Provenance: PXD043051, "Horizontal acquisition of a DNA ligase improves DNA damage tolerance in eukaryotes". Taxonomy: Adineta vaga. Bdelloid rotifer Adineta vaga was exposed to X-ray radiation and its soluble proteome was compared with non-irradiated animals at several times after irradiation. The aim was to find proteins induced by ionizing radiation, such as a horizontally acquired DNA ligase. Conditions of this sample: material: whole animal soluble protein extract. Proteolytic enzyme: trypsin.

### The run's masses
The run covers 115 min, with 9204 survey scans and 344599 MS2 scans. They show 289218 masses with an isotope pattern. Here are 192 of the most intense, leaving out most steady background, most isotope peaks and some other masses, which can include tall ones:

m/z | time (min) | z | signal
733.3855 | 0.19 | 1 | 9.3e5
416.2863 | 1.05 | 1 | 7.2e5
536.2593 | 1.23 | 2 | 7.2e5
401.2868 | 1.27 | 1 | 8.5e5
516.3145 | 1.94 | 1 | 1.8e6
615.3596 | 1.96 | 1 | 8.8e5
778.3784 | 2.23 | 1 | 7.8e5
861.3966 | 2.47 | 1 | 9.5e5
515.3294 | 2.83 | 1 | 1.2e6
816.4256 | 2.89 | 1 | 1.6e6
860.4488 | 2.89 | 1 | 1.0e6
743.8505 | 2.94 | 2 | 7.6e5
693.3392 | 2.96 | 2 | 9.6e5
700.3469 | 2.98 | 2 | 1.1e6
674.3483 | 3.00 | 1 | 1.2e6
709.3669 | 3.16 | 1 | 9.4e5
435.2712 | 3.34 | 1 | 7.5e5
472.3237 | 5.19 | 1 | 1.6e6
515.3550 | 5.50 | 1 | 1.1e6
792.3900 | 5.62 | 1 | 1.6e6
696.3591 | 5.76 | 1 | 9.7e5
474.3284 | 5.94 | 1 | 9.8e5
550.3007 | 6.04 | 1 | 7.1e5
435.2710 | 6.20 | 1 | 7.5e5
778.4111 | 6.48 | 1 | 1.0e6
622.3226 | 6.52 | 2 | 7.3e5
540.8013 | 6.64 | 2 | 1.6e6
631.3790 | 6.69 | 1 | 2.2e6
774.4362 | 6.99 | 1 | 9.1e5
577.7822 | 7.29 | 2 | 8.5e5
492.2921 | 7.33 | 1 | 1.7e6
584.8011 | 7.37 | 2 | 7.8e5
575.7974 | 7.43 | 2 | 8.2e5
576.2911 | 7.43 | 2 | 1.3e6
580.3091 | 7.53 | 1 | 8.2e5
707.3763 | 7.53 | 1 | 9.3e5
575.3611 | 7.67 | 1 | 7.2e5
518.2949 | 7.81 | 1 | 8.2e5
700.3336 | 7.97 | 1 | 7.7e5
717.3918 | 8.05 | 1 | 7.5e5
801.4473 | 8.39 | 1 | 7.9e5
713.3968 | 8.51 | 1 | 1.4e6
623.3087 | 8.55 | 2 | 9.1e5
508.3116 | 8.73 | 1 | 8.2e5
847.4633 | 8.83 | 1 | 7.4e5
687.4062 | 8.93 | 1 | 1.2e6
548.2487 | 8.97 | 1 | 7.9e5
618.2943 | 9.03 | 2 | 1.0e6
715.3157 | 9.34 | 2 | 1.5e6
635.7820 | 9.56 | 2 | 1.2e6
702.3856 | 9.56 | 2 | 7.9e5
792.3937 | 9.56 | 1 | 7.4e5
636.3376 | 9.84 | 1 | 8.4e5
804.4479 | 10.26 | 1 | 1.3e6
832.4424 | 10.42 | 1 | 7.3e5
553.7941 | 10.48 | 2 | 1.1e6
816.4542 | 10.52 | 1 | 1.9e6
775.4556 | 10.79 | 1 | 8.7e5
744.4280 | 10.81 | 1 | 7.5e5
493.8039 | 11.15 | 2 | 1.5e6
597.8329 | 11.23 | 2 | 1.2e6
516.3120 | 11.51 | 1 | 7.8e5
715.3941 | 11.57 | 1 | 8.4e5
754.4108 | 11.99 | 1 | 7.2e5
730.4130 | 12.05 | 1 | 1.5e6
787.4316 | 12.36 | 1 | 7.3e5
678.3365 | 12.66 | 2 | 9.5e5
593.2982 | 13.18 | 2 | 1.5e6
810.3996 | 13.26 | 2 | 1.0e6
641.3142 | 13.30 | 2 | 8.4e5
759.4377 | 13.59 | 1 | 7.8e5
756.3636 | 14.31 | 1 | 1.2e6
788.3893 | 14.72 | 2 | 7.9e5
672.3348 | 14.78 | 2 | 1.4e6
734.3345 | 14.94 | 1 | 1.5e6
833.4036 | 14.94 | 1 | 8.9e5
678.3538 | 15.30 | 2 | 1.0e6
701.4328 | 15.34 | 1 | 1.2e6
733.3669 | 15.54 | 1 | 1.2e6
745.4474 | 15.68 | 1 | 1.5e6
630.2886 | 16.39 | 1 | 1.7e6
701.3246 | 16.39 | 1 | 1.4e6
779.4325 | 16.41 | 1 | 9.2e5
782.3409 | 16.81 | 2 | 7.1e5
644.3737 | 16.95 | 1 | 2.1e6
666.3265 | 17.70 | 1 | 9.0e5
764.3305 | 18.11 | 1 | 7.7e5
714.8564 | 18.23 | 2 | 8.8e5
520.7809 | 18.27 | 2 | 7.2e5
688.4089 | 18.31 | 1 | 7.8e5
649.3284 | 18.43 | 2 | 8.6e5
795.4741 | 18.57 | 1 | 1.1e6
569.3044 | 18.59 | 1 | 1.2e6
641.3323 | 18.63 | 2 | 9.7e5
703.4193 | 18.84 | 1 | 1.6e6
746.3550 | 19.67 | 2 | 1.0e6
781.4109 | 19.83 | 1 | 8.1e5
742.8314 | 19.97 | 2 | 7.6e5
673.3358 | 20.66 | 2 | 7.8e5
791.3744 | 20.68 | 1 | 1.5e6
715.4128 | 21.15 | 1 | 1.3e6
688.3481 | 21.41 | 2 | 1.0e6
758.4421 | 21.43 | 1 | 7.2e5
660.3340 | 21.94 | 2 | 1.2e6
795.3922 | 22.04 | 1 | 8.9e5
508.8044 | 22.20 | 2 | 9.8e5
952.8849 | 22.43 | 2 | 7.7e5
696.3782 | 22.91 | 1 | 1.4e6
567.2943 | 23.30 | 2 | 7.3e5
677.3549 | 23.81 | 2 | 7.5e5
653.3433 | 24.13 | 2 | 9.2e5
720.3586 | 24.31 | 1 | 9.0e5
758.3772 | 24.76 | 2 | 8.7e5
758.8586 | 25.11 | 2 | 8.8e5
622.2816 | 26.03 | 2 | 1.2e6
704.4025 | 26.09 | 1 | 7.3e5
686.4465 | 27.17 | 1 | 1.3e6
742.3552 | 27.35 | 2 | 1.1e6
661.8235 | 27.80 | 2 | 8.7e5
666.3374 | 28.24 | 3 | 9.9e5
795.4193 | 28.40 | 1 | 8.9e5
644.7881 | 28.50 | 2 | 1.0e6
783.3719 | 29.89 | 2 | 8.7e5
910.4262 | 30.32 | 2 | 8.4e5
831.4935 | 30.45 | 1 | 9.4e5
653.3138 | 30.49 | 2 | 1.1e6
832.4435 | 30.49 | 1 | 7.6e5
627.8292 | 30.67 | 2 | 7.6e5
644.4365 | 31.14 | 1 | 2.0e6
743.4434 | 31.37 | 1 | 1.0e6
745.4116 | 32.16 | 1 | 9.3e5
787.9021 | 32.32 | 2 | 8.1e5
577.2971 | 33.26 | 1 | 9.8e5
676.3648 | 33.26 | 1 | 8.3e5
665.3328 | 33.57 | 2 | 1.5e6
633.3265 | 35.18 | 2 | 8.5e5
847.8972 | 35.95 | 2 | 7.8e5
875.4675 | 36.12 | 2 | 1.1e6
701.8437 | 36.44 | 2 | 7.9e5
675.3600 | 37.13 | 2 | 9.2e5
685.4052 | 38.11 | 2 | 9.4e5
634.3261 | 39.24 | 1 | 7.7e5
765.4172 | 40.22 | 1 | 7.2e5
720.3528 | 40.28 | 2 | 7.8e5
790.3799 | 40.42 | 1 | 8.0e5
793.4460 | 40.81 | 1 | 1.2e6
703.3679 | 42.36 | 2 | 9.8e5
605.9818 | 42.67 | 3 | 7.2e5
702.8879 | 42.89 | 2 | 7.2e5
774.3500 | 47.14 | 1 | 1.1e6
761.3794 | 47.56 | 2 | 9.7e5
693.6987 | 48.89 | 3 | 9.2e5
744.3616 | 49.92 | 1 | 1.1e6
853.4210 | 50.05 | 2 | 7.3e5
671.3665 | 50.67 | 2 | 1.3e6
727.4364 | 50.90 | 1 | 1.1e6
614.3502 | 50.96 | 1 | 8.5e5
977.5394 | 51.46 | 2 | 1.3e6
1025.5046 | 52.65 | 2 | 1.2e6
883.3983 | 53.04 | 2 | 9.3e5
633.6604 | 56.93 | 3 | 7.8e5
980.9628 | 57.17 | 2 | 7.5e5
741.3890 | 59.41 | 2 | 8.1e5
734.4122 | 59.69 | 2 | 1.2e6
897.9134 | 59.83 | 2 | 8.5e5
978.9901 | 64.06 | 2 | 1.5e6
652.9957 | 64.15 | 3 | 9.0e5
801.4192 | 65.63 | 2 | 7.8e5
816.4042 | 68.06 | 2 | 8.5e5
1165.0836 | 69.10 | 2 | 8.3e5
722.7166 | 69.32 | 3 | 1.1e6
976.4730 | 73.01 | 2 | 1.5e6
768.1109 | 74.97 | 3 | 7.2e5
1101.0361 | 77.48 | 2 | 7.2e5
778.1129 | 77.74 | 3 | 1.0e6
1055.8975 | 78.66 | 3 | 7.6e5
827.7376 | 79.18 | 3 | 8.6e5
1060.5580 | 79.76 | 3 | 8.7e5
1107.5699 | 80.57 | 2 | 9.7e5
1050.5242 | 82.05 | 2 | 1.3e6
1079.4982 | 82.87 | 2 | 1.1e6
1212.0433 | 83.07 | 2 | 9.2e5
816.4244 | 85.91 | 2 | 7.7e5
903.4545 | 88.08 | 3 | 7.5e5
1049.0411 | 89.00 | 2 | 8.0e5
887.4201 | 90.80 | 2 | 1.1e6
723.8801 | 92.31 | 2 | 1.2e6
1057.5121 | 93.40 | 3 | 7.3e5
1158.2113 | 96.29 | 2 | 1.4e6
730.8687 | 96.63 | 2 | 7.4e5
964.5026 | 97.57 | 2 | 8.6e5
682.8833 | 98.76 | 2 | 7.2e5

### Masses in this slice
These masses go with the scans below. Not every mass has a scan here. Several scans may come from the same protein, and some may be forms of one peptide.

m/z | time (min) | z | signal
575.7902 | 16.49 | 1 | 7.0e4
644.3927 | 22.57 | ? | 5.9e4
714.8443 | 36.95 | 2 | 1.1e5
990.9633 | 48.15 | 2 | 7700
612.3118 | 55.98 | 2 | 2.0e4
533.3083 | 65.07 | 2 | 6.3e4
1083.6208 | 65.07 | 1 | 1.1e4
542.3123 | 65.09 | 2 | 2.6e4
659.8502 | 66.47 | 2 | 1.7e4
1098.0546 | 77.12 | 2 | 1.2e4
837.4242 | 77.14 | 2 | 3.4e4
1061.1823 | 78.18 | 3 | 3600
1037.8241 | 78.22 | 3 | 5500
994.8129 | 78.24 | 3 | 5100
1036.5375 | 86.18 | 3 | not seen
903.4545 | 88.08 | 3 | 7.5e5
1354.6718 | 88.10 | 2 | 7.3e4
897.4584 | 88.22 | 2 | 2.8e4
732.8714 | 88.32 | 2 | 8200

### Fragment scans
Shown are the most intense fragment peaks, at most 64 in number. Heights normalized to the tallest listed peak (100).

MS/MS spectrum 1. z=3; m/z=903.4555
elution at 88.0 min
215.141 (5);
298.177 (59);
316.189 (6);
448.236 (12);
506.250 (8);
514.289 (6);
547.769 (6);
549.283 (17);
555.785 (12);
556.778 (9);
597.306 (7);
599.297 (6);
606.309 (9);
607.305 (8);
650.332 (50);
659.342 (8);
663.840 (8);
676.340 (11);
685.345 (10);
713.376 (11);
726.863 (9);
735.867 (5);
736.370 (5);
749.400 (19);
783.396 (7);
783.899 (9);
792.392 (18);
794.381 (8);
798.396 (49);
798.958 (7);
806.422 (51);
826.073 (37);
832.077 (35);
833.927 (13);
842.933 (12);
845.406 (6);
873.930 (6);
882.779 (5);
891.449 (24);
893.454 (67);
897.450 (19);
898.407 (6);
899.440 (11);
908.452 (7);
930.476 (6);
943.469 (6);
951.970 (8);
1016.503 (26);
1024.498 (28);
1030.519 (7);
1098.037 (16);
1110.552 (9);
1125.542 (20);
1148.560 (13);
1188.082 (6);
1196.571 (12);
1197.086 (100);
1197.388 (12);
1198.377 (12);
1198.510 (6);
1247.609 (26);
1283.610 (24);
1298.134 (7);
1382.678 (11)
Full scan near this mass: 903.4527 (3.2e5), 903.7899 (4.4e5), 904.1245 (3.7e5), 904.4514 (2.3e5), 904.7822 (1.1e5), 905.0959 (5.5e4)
Explained peaks:
y3 +C(cam)LR: 448.24
y4 +T: 549.28
y5 +T: 650.33
y6 +V: 749.40
y7 +G: 806.42
y8 +S: 893.45
y9 +M: 1024.50
y10 +T: 1125.54
y11 +A: 1196.57
y12 +S: 1283.61
y13 +V: 1382.68
y16 2+ +NHL: 873.93
y17 2+ +L: 930.48
y19 2+ +GD: 1016.50
y20 2+ +Y: 1098.04
y21 2+ +T: 1148.56
y22 2+ +P: 1197.09
y22 3+: 798.40
y23 2+ +T: 1247.61
y23 3+: 832.08
y24 2+ +T: 1298.13
b2 +LT: 215.14
b3 +T: 316.19
b5 +PT: 514.29
b11 2+: 607.31
b12 2+ +L: 663.84
b13 2+ +V: 713.38
b16 2+ +SAT: 842.93
b17 2+ +M: 908.45
b18 2+ +S: 951.97
y22-H2O 2+: 1188.08
b3-H2O: 298.18
b6-H2O: 659.34
b15-H2O 2+: 783.40
b15-NH3 2+: 783.90
b16-H2O 2+: 833.93
b17-H2O 2+: 899.44
precursor-H2O 3+: 897.45
Peptide call: LTTPTYGDLNHLVSATMSGVTTC(cam)LR
Match probability: 99%
Protein: Tubulin beta chain (VCS650_LOCUS13484, A0A814F3S2, Adineta steineri)

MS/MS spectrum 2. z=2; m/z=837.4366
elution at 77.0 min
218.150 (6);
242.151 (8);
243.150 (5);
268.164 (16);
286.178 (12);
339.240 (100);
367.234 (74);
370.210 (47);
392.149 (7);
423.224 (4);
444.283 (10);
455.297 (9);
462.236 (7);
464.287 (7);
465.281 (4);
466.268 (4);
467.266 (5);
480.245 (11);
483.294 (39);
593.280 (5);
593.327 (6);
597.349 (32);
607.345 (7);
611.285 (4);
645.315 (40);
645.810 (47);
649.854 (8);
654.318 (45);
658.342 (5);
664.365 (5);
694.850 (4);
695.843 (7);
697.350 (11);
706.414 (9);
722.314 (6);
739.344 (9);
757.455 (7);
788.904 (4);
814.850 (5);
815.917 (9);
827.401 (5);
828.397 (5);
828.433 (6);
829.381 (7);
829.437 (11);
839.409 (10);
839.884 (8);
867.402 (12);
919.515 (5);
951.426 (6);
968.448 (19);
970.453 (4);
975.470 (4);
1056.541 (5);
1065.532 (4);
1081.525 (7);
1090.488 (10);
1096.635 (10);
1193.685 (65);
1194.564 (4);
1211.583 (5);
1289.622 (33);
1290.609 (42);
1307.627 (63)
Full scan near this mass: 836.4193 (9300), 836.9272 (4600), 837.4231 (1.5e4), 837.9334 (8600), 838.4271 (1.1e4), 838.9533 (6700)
Explained peaks:
y2 +AK: 218.15
y4 +FD: 480.25
y5 +M: 611.29
y6 +Q: 739.34
y7 +Q: 867.40
y8 +T: 968.45
y9 +L: 1081.53
y11 +PE: 1307.63
y11 2+: 654.32
b3 +ALT(-h2o): 268.16
b4 +V: 367.23
b5 +P: 464.29
b6 +E: 593.33
b7 +L: 706.41
y4-H2O: 462.24
y5-H2O: 593.28
y6-NH3: 722.31
y8-NH3: 951.43
y11-H2O: 1289.62
y11-NH3: 1290.61
y11-H2O 2+: 645.32
y11-NH3 2+: 645.81
y12-H2O 2+: 694.85
a4: 339.24
precursor-H2O 2+: 828.43
PELTQQ internal: 697.35
Peptide call: ALT(-h2o)VPELTQQMFDAK
Match probability: 40%
Not ruled out: ALTVPE(-h2o)LTQQMFDAK (confidence 5%); something unlisted (confidence 55%)
Protein: Tubulin beta chain (VCS650_LOCUS13484, A0A814F3S2, Adineta steineri), if the peptide is right

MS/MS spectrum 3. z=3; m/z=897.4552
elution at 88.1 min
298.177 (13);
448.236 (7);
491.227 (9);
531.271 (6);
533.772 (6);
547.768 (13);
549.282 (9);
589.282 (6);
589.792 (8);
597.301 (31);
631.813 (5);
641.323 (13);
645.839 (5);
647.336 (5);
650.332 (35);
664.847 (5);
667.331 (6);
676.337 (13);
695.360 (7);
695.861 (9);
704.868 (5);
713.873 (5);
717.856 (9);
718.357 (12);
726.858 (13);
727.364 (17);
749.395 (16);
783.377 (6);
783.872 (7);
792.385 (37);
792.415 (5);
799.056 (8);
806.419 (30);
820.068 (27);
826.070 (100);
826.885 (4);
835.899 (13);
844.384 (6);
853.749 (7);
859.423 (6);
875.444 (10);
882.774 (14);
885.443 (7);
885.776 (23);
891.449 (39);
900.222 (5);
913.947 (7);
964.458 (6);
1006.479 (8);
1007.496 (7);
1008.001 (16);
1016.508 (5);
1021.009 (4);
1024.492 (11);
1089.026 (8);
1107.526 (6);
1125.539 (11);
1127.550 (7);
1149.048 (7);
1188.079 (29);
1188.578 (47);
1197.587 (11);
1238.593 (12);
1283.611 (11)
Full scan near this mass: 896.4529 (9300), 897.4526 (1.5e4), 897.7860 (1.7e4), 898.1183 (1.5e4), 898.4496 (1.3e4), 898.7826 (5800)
Explained peaks:
y3 +C(cam)LR: 448.24
y4 +T: 549.28
y5 +T: 650.33
y6 +V: 749.40
y7 +G: 806.42
y9 +MS: 1024.49
y10 +T: 1125.54
y12 +SA: 1283.61
y19 2+: 1007.50
y20 2+ +Y: 1089.03
y22 2+ +PT: 1188.08
y22 3+: 792.39
y23 2+ +T: 1238.59
y23 3+: 826.07
b20 2+: 1021.01
y4-H2O: 531.27
y8-H2O: 875.44
y9-H2O: 1006.48
y10-H2O: 1107.53
y11-H2O 2+: 589.79
b3-H2O: 298.18
b11-H2O 2+: 589.28
b13-H2O 2+: 695.36
b13-NH3 2+: 695.86
precursor-H2O 3+: 891.45
y19 2+ M+1: 1008.00
y22 2+ M+1: 1188.58
Peptide call: LTTPTYGD(-h2o)LNHLVSATMSGVTTC(cam)LR
Match probability: 20%
Not ruled out: LTTPT(-h2o)YGDLNHLVSATMSGVTTC(cam)LR (confidence 10%); something unlisted (confidence 70%)
Protein: Tubulin beta chain (VCS650_LOCUS13484, A0A814F3S2, Adineta steineri), if the peptide is right

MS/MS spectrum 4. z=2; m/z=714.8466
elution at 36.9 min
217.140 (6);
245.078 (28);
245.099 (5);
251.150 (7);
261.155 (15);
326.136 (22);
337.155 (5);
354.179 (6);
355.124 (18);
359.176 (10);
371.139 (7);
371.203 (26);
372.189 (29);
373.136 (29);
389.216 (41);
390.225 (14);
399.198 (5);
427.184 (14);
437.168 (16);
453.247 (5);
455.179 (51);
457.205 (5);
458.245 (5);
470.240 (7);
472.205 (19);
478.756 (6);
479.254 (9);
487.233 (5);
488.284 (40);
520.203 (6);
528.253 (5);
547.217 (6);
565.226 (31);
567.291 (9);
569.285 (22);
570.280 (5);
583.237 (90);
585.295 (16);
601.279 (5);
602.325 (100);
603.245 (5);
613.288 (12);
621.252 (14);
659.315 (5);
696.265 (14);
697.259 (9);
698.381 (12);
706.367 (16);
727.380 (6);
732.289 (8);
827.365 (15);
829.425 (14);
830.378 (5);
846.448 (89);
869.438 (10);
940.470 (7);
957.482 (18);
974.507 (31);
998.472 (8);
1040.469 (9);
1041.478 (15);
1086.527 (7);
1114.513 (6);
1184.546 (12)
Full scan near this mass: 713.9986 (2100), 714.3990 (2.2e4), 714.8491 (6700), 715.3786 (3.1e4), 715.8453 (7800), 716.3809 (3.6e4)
Explained peaks:
y2 +NK: 261.16
y3 +Q: 389.22
y4 +V: 488.28
y5 +N: 602.33
y7 +ML: 846.45
y8 +Q: 974.51
y11 2+ +VDE: 659.32
b3 +(pyro)-EVD: 326.14
b4 +E: 455.18
b5 +Q: 583.24
b7 +ML: 827.37
b9 +NV: 1040.47
y3-H2O: 371.20
y3-NH3: 372.19
y5-NH3: 585.30
y6-NH3: 698.38
y7-NH3: 829.43
y8-NH3: 957.48
y9-NH3: 1086.53
y10-NH3 2+: 601.28
b4-H2O: 437.17
b5-H2O: 565.23
b6-H2O: 696.27
b6-NH3: 697.26
a4: 427.18
DE internal: 245.08
DEQ-H2O internal: 355.12
MLN internal: 359.18
DEQ internal: 373.14
MLNV internal: 458.25
VDEQ internal: 472.21
QMLN internal: 487.23
Peptide call: (pyro)-EVDEQMLNVQNK
Match probability: 90%
Protein: Tubulin beta chain (VCS650_LOCUS13484, A0A814F3S2, Adineta steineri)

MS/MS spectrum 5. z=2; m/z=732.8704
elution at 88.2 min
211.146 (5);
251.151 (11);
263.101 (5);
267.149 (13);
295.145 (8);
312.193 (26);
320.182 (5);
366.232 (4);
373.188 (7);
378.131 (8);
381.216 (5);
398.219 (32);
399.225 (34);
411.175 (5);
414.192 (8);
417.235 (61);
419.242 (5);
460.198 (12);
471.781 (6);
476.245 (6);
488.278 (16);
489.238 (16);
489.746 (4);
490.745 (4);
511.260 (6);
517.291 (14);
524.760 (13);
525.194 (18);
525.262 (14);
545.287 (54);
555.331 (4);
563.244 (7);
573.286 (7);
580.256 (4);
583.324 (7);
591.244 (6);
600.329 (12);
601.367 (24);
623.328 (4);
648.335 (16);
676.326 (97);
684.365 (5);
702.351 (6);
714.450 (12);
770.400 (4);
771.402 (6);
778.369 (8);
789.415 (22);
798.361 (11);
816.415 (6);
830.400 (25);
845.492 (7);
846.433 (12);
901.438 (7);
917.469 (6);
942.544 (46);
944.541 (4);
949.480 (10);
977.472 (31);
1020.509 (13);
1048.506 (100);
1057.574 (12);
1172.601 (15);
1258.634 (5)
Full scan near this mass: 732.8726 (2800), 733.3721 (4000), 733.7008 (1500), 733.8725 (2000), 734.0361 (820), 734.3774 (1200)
Explained peaks:
y3 +LTS: 320.18
y4 +P: 417.24
y5 +A: 488.28
y8 +PGF: 789.42
b2 +LH: 251.15
b3 +F: 398.22
b4 +F: 545.29
b5 +M: 676.33
b7 +PG: 830.40
b8 +F: 977.47
b8 2+: 489.24
b9 +A: 1048.51
b9 2+: 524.76
b10 2+ +P: 573.29
b11 +L: 1258.63
y4-H2O: 399.23
y8-H2O: 771.40
a4: 517.29
a5: 648.34
a8: 949.48
a9: 1020.51
PL internal: 211.15
FF-CO internal: 267.15
FF internal: 295.15
PLT internal: 312.19
PGFA internal: 373.19
HFFM internal: 563.24
PGFAPL internal: 583.32
b9 2+ M+1: 525.26
Peptide call: LHFFMPGFAPLTS
Match probability: 99%
Protein: Tubulin beta chain (VCS650_LOCUS13484, A0A814F3S2, Adineta steineri)

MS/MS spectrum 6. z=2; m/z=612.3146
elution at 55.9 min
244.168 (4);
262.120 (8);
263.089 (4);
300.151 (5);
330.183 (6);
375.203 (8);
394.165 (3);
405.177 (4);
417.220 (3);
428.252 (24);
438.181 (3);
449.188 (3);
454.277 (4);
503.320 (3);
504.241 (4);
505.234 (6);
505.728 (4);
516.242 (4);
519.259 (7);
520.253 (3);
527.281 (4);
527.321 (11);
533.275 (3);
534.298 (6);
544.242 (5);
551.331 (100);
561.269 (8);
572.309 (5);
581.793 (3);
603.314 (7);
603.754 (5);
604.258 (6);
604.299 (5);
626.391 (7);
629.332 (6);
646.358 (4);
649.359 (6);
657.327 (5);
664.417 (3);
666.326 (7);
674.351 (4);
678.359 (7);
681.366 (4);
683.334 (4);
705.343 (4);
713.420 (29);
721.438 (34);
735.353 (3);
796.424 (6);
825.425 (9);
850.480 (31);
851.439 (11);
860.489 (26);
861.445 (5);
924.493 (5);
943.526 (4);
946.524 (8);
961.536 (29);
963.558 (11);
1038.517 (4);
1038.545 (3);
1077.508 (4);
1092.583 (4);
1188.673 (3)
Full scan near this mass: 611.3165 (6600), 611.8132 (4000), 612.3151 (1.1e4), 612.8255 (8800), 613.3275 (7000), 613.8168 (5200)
Explained peaks:
y2 +PK: 244.17
y4 +PS: 428.25
y5 +V: 527.32
y6 +V: 626.39
y7 +S: 713.42
y8 +F: 860.49
y9 +T: 961.54
y10 +M: 1092.58
b2 +MM: 263.09
b10: 1077.51
y9-H2O: 943.53
precursor-H2O 2+: 603.31
Peptide call: MMTFSVVPSPK
Match probability: 99%
Protein: Tubulin beta chain (VCS650_LOCUS13484, A0A814F3S2, Adineta steineri)

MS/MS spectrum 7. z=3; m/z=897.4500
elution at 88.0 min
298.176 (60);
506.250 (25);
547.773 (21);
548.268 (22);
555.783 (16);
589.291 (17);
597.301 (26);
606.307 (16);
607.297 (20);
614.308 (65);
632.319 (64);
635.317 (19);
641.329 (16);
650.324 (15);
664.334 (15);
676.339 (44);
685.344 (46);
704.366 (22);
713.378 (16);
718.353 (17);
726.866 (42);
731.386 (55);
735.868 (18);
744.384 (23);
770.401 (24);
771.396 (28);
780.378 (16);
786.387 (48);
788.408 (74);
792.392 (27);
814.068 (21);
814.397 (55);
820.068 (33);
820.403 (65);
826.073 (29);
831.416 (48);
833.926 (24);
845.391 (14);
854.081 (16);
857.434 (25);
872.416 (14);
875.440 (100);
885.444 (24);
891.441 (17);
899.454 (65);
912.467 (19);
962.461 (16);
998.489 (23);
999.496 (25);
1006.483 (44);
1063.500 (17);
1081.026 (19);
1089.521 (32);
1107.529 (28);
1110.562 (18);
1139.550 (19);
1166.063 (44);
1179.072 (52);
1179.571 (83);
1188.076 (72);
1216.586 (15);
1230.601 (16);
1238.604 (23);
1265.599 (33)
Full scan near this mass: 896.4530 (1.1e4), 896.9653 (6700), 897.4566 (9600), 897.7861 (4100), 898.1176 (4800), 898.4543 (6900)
Explained peaks:
y5: 632.32
y6 +V: 731.39
y7 +G: 788.41
y8 +S: 875.44
y9 +M: 1006.48
y10 +T: 1107.53
y12 +SA: 1265.60
y21 2+: 1139.55
y22 2+ +P: 1188.08
y22 3+: 792.39
y23 2+ +T: 1238.60
y23 3+: 826.07
b11 2+: 607.30
b13 2+ +LV: 713.38
y5-H2O: 614.31
y7-H2O: 770.40
y8-H2O: 857.43
y10-H2O: 1089.52
y17-H2O 2+: 912.47
y19-H2O 2+: 998.49
y22-H2O 2+: 1179.07
y22-NH3 2+: 1179.57
b3-H2O: 298.18
b13-H2O 2+: 704.37
b16-H2O 2+: 833.93
b17-H2O 2+: 899.45
precursor-H2O 3+: 891.44
Peptide call: LTTPTYGDLNHLVSATMSGVT(-h2o)TC(cam)LR
Match probability: 20%
Not ruled out: LTTPTYGDLNHLVSATMSGVTT(-h2o)C(cam)LR (confidence 20%); something unlisted (confidence 60%)
Protein: Tubulin beta chain (VCS650_LOCUS13484, A0A814F3S2, Adineta steineri), if the peptide is right

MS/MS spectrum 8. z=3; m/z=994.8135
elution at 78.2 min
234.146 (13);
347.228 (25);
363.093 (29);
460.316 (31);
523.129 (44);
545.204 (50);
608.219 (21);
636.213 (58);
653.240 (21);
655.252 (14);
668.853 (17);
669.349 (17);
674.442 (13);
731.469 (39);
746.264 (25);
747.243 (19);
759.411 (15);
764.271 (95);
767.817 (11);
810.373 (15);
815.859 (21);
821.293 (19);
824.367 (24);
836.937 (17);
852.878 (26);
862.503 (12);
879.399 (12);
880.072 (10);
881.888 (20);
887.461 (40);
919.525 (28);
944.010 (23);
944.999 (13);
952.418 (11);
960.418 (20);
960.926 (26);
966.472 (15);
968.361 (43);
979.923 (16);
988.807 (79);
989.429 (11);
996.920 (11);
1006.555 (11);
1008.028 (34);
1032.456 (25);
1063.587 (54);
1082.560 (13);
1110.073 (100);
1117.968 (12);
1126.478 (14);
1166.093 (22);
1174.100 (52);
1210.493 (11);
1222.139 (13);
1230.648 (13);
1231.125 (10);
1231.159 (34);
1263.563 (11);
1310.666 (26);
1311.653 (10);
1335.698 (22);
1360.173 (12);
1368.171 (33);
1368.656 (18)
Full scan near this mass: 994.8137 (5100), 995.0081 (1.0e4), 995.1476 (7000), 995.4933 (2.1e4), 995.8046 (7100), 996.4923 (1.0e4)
Explained peaks:
y2 +SK: 234.15
y3 +I: 347.23
y4 +L: 460.32
y6 +TL: 674.44
y7 +G: 731.47
y8 +M: 862.50
y9 +G: 919.53
y10 +S: 1006.56
y11 +G: 1063.59
y15: 1335.70
y18 2+ +HSL: 836.94
y19 2+ +T: 887.46
y20 2+ +L: 944.01
y21 2+ +Q: 1008.03
y23 2+ +GF: 1110.07
y24 2+ +Q: 1174.10
y25 2+ +L: 1230.65
y26 2+ +C(cam): 1310.67
y27 2+ +D: 1368.17
b3 +SC(cam)D: 363.09
b4 +C(cam): 523.13
b5 +L: 636.21
b6 +Q: 764.27
b7 +G: 821.29
b8 +F: 968.36
b13 2+: 767.82
b14 2+ +L: 824.37
b15 2+ +G: 852.88
b18 2+ +GGT: 960.42
b20 2+ +GS: 1032.46
b22 2+ +GM: 1126.48
y17-H2O 2+: 759.41
y25-NH3 2+: 1222.14
b6-H2O: 746.26
b6-NH3: 747.24
b14-NH3 2+: 815.86
b19-H2O 2+: 979.92
b22-NH3 2+: 1117.97
a5: 608.22
precursor-H2O 3+: 988.81
b18 2+ M+1: 960.93
y25 2+ M+1: 1231.16
Peptide call: SC(cam)DC(cam)LQGFQLTHSLGGGTGSGMGTLLISK
Match probability: 50%
Not ruled out: SC(cam)DC(cam)LQGFQLTHSLGGGTGSGMGTLIISK (confidence 50%)
Protein: Tubulin beta chain (VCS650_LOCUS13484, A0A814F3S2, Adineta steineri)

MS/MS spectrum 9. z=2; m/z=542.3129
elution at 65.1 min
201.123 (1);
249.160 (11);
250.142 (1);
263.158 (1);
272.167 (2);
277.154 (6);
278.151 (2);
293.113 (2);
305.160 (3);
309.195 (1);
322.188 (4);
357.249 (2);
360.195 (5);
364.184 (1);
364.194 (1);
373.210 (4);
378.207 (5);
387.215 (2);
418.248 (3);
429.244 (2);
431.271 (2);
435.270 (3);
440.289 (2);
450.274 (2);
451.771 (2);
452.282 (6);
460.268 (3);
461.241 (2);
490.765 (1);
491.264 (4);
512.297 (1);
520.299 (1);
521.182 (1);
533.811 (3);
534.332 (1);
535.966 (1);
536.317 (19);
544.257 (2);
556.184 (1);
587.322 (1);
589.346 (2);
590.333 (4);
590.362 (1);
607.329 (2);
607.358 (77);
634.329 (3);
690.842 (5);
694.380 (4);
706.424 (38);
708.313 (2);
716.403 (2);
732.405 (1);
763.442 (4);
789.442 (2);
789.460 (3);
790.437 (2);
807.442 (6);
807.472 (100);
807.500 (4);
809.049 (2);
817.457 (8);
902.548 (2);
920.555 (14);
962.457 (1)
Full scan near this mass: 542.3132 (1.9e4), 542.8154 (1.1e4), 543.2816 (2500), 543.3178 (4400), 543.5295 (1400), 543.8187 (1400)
Explained peaks:
y2 +FR: 322.19
y3 +I: 435.27
y4 +T: 536.32
y5 +A: 607.36
y6 +V: 706.42
y7 +T: 807.47
y8 +L: 920.56
b2 +YL: 277.15
b3 +T: 378.21
y2-NH3: 305.16
y3-NH3: 418.25
y5-H2O: 589.35
y5-NH3: 590.33
y7-H2O: 789.46
y7-NH3: 790.44
y8-H2O: 902.55
y8-H2O 2+: 451.77
b3-H2O: 360.20
a2: 249.16
TV internal: 201.12
TVAT internal: 373.21
Peptide call: YLTVATIFR
Match probability: 99%
Protein: Tubulin beta chain (VCS650_LOCUS13484, A0A814F3S2, Adineta steineri)

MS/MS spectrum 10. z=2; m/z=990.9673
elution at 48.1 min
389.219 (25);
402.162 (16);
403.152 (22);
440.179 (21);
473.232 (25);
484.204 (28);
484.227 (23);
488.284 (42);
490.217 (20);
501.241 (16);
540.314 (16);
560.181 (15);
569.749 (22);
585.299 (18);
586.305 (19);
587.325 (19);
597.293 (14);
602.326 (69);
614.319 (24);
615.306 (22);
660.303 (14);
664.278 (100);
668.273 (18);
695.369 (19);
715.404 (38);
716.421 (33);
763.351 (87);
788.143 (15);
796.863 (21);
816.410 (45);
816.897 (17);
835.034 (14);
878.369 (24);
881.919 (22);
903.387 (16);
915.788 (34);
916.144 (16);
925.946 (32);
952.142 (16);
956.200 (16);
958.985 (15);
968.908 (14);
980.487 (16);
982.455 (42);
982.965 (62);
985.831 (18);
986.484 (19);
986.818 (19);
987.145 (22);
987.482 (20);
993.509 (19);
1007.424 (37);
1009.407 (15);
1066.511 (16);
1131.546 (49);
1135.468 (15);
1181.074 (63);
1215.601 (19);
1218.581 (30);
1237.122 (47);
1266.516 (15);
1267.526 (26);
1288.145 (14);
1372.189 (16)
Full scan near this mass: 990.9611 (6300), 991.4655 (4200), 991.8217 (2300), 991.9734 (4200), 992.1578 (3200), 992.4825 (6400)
Explained peaks: no ion series assigned
Peptide call: no confident match

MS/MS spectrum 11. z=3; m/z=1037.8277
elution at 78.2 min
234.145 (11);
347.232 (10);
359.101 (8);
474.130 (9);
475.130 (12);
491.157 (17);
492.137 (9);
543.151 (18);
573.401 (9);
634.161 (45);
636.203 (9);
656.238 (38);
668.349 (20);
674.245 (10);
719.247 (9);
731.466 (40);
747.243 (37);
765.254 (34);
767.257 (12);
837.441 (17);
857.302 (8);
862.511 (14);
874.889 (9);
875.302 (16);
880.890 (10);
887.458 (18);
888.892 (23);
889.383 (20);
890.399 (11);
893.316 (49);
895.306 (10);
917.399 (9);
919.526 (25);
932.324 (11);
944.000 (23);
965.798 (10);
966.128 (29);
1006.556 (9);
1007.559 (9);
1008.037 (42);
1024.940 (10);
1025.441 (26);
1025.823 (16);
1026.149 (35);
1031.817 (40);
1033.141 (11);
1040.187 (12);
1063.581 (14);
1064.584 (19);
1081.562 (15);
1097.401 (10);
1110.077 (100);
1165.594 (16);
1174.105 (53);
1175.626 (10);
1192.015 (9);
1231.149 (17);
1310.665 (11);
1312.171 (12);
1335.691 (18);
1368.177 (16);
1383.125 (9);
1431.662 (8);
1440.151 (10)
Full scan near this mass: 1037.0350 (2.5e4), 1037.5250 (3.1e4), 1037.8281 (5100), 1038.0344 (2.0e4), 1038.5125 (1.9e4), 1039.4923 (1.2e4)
Explained peaks:
y2 +SK: 234.15
y3 +I: 347.23
y5 +LL: 573.40
y7 +GT: 731.47
y8 +M: 862.51
y9 +G: 919.53
y10 +S: 1006.56
y11 +G: 1063.58
y15: 1335.69
y15 2+: 668.35
y19 2+: 887.46
y20 2+ +L: 944.00
y21 2+ +Q: 1008.04
y22 2+ +F: 1081.56
y23 2+ +G: 1110.08
y24 2+ +Q: 1174.11
y26 2+ +C(cam)L: 1310.67
y27 2+ +D: 1368.18
y28 3+ +C(cam): 965.80
b4: 492.14
b6 +C(cam)L: 765.25
b7 +Q: 893.32
b9 +GF: 1097.40
b15 2+: 888.89
b16 2+ +G: 917.40
b19 2+ +GGT: 1024.94
b27 2+: 1383.13
y24-NH3 2+: 1165.59
b3-H2O: 359.10
b4-H2O: 474.13
b5-H2O: 634.16
b6-H2O: 747.24
b7-H2O: 875.30
b8-H2O: 932.32
precursor-H2O 3+: 1031.82
y28 3+ M+1: 966.13
y10 M+1: 1007.56
Peptide call: ESC(cam)DC(cam)LQGFQLTHSLGGGTGSGMGTLLISK
Match probability: 50%
Not ruled out: ESC(cam)DC(cam)LQGFQLTHSLGGGTGSGMGTLIISK (confidence 50%)
Protein: Tubulin beta chain (VCS650_LOCUS13484, A0A814F3S2, Adineta steineri)

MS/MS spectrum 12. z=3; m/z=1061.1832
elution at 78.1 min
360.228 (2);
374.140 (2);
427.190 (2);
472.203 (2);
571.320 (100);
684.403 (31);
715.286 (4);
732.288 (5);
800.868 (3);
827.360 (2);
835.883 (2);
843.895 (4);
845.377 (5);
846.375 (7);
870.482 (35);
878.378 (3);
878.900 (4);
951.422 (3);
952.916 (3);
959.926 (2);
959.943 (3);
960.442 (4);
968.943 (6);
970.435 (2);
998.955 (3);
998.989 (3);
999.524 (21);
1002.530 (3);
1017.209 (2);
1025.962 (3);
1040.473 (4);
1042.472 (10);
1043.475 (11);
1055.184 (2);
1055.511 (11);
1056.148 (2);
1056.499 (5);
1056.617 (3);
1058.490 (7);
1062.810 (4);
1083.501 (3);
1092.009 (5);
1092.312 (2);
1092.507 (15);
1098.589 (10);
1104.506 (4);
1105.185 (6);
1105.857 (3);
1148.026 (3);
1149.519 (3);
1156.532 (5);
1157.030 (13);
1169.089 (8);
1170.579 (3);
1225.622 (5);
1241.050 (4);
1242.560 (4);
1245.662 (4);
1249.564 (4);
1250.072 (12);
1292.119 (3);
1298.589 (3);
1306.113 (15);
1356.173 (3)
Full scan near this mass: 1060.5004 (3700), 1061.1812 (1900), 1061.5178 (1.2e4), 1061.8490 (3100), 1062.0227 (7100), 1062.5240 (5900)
Explained peaks:
y3 +NVK: 360.23
y5 +PN: 571.32
y6 +I: 684.40
y7 +W: 870.48
y8 +E: 999.52
y9 +V: 1098.59
y10 +F: 1245.66
y19 2+: 1169.09
y20 2+ +L: 1225.62
b6: 732.29
b7 +L: 845.38
b9 +NV: 1058.49
b14 2+: 843.90
b16 2+ +SY: 968.94
b17 2+ +F: 1042.47
b18 2+ +V: 1092.01
b19 2+ +E: 1156.53
b20 2+ +W: 1249.56
b21 2+ +I: 1306.11
b7-H2O: 827.36
b9-H2O: 1040.47
b15-NH3 2+: 878.90
b16-H2O 2+: 959.93
b16-NH3 2+: 960.44
b18-NH3 2+: 1083.50
b19-NH3 2+: 1148.03
b20-NH3 2+: 1241.05
precursor-H2O 3+: 1055.18
precursor-NH3 3+: 1055.51
VDEQ internal: 472.20
b19 2+ M+1: 1157.03
b20 2+ M+1: 1250.07
Peptide call: EVDEQMLNVQNK(cam)NSSYFVEWIPNNVK
Match probability: 35%
Not ruled out: something unlisted (confidence 65%)
Protein: Tubulin beta chain (VCS650_LOCUS13484, A0A814F3S2, Adineta steineri), if the peptide is right

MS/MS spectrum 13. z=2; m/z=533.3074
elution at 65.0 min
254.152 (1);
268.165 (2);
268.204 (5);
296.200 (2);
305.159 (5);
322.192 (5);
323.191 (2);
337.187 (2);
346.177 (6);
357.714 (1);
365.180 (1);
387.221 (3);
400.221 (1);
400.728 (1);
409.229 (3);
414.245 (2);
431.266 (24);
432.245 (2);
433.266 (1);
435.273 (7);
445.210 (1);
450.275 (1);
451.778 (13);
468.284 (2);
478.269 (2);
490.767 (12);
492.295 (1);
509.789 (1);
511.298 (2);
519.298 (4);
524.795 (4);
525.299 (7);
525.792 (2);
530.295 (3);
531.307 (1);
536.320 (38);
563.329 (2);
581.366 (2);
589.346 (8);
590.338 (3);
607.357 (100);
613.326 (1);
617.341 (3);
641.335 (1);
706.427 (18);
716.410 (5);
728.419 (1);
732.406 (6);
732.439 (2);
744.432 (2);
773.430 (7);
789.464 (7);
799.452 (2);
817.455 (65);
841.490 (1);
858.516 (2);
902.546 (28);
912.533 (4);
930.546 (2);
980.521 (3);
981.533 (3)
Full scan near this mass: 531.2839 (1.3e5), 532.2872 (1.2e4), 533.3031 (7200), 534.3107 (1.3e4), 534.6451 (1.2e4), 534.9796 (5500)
Against scan 9, the neutral mass is about 18.01 Da lighter. The peaks in common include that scan's y2, y3, y4, y5 and y6. Moved by the same mass: scan 9's y7 to 789.46, y8 to 902.55.
Explained peaks:
y2 +FR: 322.19
y3 +I: 435.27
y4 +T: 536.32
y5 +A: 607.36
y6 +V: 706.43
y7 +T(-h2o): 789.46
y8 +L: 902.55
y8 2+: 451.78
b5: 530.30
b7 +TI: 744.43
y2-NH3: 305.16
y4-NH3: 519.30
y5-H2O: 589.35
precursor-NH3 2+: 524.80
T(-h2o)VA internal: 254.15
LT(-h2o)V internal: 296.20
Peptide call: YLT(-h2o)VATIFR
Match probability: 90%
Protein: Tubulin beta chain (VCS650_LOCUS13484, A0A814F3S2, Adineta steineri)

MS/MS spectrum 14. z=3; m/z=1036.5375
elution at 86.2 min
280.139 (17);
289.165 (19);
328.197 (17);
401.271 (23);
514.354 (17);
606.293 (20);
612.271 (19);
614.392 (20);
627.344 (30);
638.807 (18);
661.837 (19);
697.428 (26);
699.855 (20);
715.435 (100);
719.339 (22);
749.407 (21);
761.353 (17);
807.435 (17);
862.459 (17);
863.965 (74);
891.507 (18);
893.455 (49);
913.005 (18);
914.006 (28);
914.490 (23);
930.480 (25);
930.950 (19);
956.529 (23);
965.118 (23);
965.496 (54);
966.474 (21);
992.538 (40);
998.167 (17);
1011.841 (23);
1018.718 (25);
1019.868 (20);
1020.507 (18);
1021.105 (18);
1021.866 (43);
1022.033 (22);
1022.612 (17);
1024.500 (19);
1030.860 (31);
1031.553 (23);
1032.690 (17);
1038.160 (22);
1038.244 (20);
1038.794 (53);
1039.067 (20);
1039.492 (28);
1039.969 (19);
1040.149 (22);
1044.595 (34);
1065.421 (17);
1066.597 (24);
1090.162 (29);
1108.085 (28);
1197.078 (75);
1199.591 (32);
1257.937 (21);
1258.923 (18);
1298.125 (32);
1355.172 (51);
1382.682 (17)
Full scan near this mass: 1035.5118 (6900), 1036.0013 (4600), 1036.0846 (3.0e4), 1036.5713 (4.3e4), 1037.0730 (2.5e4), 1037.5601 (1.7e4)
Explained peaks:
y6: 749.41
y8 +SG: 893.46
y9 +M: 1024.50
y13: 1382.68
y17 2+: 930.48
y22 2+: 1197.08
y24 2+ +TT: 1298.13
b5: 614.39
b6 +T: 715.44
b16 2+: 913.01
b17 2+ +S: 956.53
b20 2+ +ATM: 1108.09
b6-H2O: 697.43
precursor-NH3 3+: 1030.86
Peptide call: TLK(cam)LTTPTYGDLNHLVSATMSGVTTC(cam)LR
Match probability: 35%
Not ruled out: something unlisted (confidence 65%)
Protein: Tubulin beta chain (VCS650_LOCUS13484, A0A814F3S2, Adineta steineri), if the peptide is right

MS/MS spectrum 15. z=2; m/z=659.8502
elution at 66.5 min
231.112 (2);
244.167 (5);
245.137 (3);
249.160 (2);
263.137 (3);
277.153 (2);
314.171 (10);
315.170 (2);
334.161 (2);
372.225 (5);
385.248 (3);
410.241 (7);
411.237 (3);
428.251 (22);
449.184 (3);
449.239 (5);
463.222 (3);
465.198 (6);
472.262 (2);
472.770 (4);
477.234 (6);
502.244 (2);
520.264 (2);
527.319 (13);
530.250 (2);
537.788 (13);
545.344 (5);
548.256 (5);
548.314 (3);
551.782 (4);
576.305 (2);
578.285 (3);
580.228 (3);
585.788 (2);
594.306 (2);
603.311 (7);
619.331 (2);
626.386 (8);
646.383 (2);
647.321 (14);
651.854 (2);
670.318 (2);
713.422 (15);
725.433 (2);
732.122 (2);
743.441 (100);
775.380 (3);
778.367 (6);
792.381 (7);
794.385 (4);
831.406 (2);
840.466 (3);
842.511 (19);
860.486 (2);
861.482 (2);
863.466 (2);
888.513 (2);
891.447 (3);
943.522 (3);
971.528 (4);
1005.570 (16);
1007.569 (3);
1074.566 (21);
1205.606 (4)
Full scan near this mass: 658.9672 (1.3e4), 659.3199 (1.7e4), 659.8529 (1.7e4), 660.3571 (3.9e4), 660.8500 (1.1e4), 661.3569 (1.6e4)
Against scan 6, this peptide measures about 95.07 Da heavier. The peaks in common include scan 6's y2, y4, y5, y6, y7 and y8.
Explained peaks:
y2 +PK: 244.17
y4 +PS: 428.25
y5 +V: 527.32
y6 +V: 626.39
y7 +S: 713.42
y8 +F: 860.49
y9 +T(-h2o): 943.52
y9 2+: 472.26
y10 +M: 1074.57
y10 2+: 537.79
y11 +M: 1205.61
y11 2+: 603.31
b7: 792.38
b8 +V: 891.45
y3-NH3: 314.17
y4-H2O: 410.24
y11-H2O 2+: 594.31
MT(-h2o)FS internal: 449.18
Peptide call: IMMT(-h2o)FSVVPSPK
Match probability: 90%
Protein: Tubulin beta chain (VCS650_LOCUS13484, A0A814F3S2, Adineta steineri)

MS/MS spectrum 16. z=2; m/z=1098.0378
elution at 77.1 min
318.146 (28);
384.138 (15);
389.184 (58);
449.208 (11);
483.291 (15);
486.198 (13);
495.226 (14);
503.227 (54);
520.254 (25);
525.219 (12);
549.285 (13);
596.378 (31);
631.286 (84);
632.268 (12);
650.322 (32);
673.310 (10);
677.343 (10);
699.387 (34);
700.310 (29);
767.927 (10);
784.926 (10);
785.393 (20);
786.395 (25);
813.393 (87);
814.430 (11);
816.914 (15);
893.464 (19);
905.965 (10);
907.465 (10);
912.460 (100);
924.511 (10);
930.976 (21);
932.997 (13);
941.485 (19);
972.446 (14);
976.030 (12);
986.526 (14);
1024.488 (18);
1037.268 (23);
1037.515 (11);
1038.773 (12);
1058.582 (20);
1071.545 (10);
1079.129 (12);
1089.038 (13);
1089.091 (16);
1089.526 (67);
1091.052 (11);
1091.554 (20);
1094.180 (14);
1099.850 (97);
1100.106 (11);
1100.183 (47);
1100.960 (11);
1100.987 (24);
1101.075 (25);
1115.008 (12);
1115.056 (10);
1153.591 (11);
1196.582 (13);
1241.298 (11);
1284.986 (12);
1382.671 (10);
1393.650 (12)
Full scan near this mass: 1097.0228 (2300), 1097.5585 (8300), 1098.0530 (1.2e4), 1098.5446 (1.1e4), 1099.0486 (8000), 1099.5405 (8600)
Against scan 1, the neutral mass is about 513.28 Da lighter. The peaks in common include that scan's y4, y5, y8, y9, y11 and y13.
Explained peaks:
y4: 549.29
y5 +T: 650.32
y8 +SGV: 893.46
y9 +M: 1024.49
y11 +AT: 1196.58
y13 +VS: 1382.67
y15 2+ +HL: 816.91
b4: 449.21
b6 +NH: 700.31
b7 +L: 813.39
b8 +V: 912.46
a7: 785.39
precursor-H2O 2+: 1089.04
precursor-NH3 2+: 1089.53
Peptide call: YGDLNHLVSATMSGVTTC(cam)LR
Match probability: 99%
Protein: Tubulin beta chain (VCS650_LOCUS13484, A0A814F3S2, Adineta steineri)

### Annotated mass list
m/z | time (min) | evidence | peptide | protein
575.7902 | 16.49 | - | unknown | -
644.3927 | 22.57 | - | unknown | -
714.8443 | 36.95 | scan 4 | (pyro)-EVDEQMLNVQNK | Tubulin beta chain (A0A814F3S2)
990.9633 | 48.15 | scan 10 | unknown | -
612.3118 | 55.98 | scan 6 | MMTFSVVPSPK | Tubulin beta chain (A0A814F3S2)
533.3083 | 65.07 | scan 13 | YLT(-h2o)VATIFR | Tubulin beta chain (A0A814F3S2)
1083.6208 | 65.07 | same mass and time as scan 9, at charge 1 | YLTVATIFR | Tubulin beta chain (A0A814F3S2)
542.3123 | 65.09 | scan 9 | YLTVATIFR | Tubulin beta chain (A0A814F3S2)
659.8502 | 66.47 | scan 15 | IMMT(-h2o)FSVVPSPK | Tubulin beta chain (A0A814F3S2)
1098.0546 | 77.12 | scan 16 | YGDLNHLVSATMSGVTTC(cam)LR | Tubulin beta chain (A0A814F3S2)
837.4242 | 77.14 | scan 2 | ALT(-h2o)VPELTQQMFDAK (only a guess) | Tubulin beta chain (A0A814F3S2), if the peptide is right
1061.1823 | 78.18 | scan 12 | EVDEQMLNVQNK(cam)NSSYFVEWIPNNVK (only a guess) | Tubulin beta chain (A0A814F3S2), if the peptide is right
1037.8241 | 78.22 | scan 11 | ESC(cam)DC(cam)LQGFQLTHSLGGGTGSGMGTLLISK (I or L uncertain) | Tubulin beta chain (A0A814F3S2)
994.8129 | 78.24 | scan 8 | SC(cam)DC(cam)LQGFQLTHSLGGGTGSGMGTLLISK (I or L uncertain) | Tubulin beta chain (A0A814F3S2)
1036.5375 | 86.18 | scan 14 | TLK(cam)LTTPTYGDLNHLVSATMSGVTTC(cam)LR (only a guess) | Tubulin beta chain (A0A814F3S2), if the peptide is right
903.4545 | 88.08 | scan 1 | LTTPTYGDLNHLVSATMSGVTTC(cam)LR | Tubulin beta chain (A0A814F3S2)
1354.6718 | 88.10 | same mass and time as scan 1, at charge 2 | LTTPTYGDLNHLVSATMSGVTTC(cam)LR | Tubulin beta chain (A0A814F3S2)
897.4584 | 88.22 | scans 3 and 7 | LTTPTYGD(-h2o)LNHLVSATMSGVTTC(cam)LR (only a guess) | Tubulin beta chain (A0A814F3S2), if the peptide is right
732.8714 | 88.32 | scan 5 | LHFFMPGFAPLTS | Tubulin beta chain (A0A814F3S2)

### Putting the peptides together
- Scans 1, 4, 5, 6, 8, 9, 11, 13, 15 and 16: 9 peptides of Tubulin beta chain (VCS650_LOCUS13484, A0A814F3S2, Adineta steineri). These scans cover residues 125-154, 163-174, 217-241, 263-275, 310-318 and 325-336 of its 445 residues. Scans 2, 3, 7, 12 and 14 may belong here too.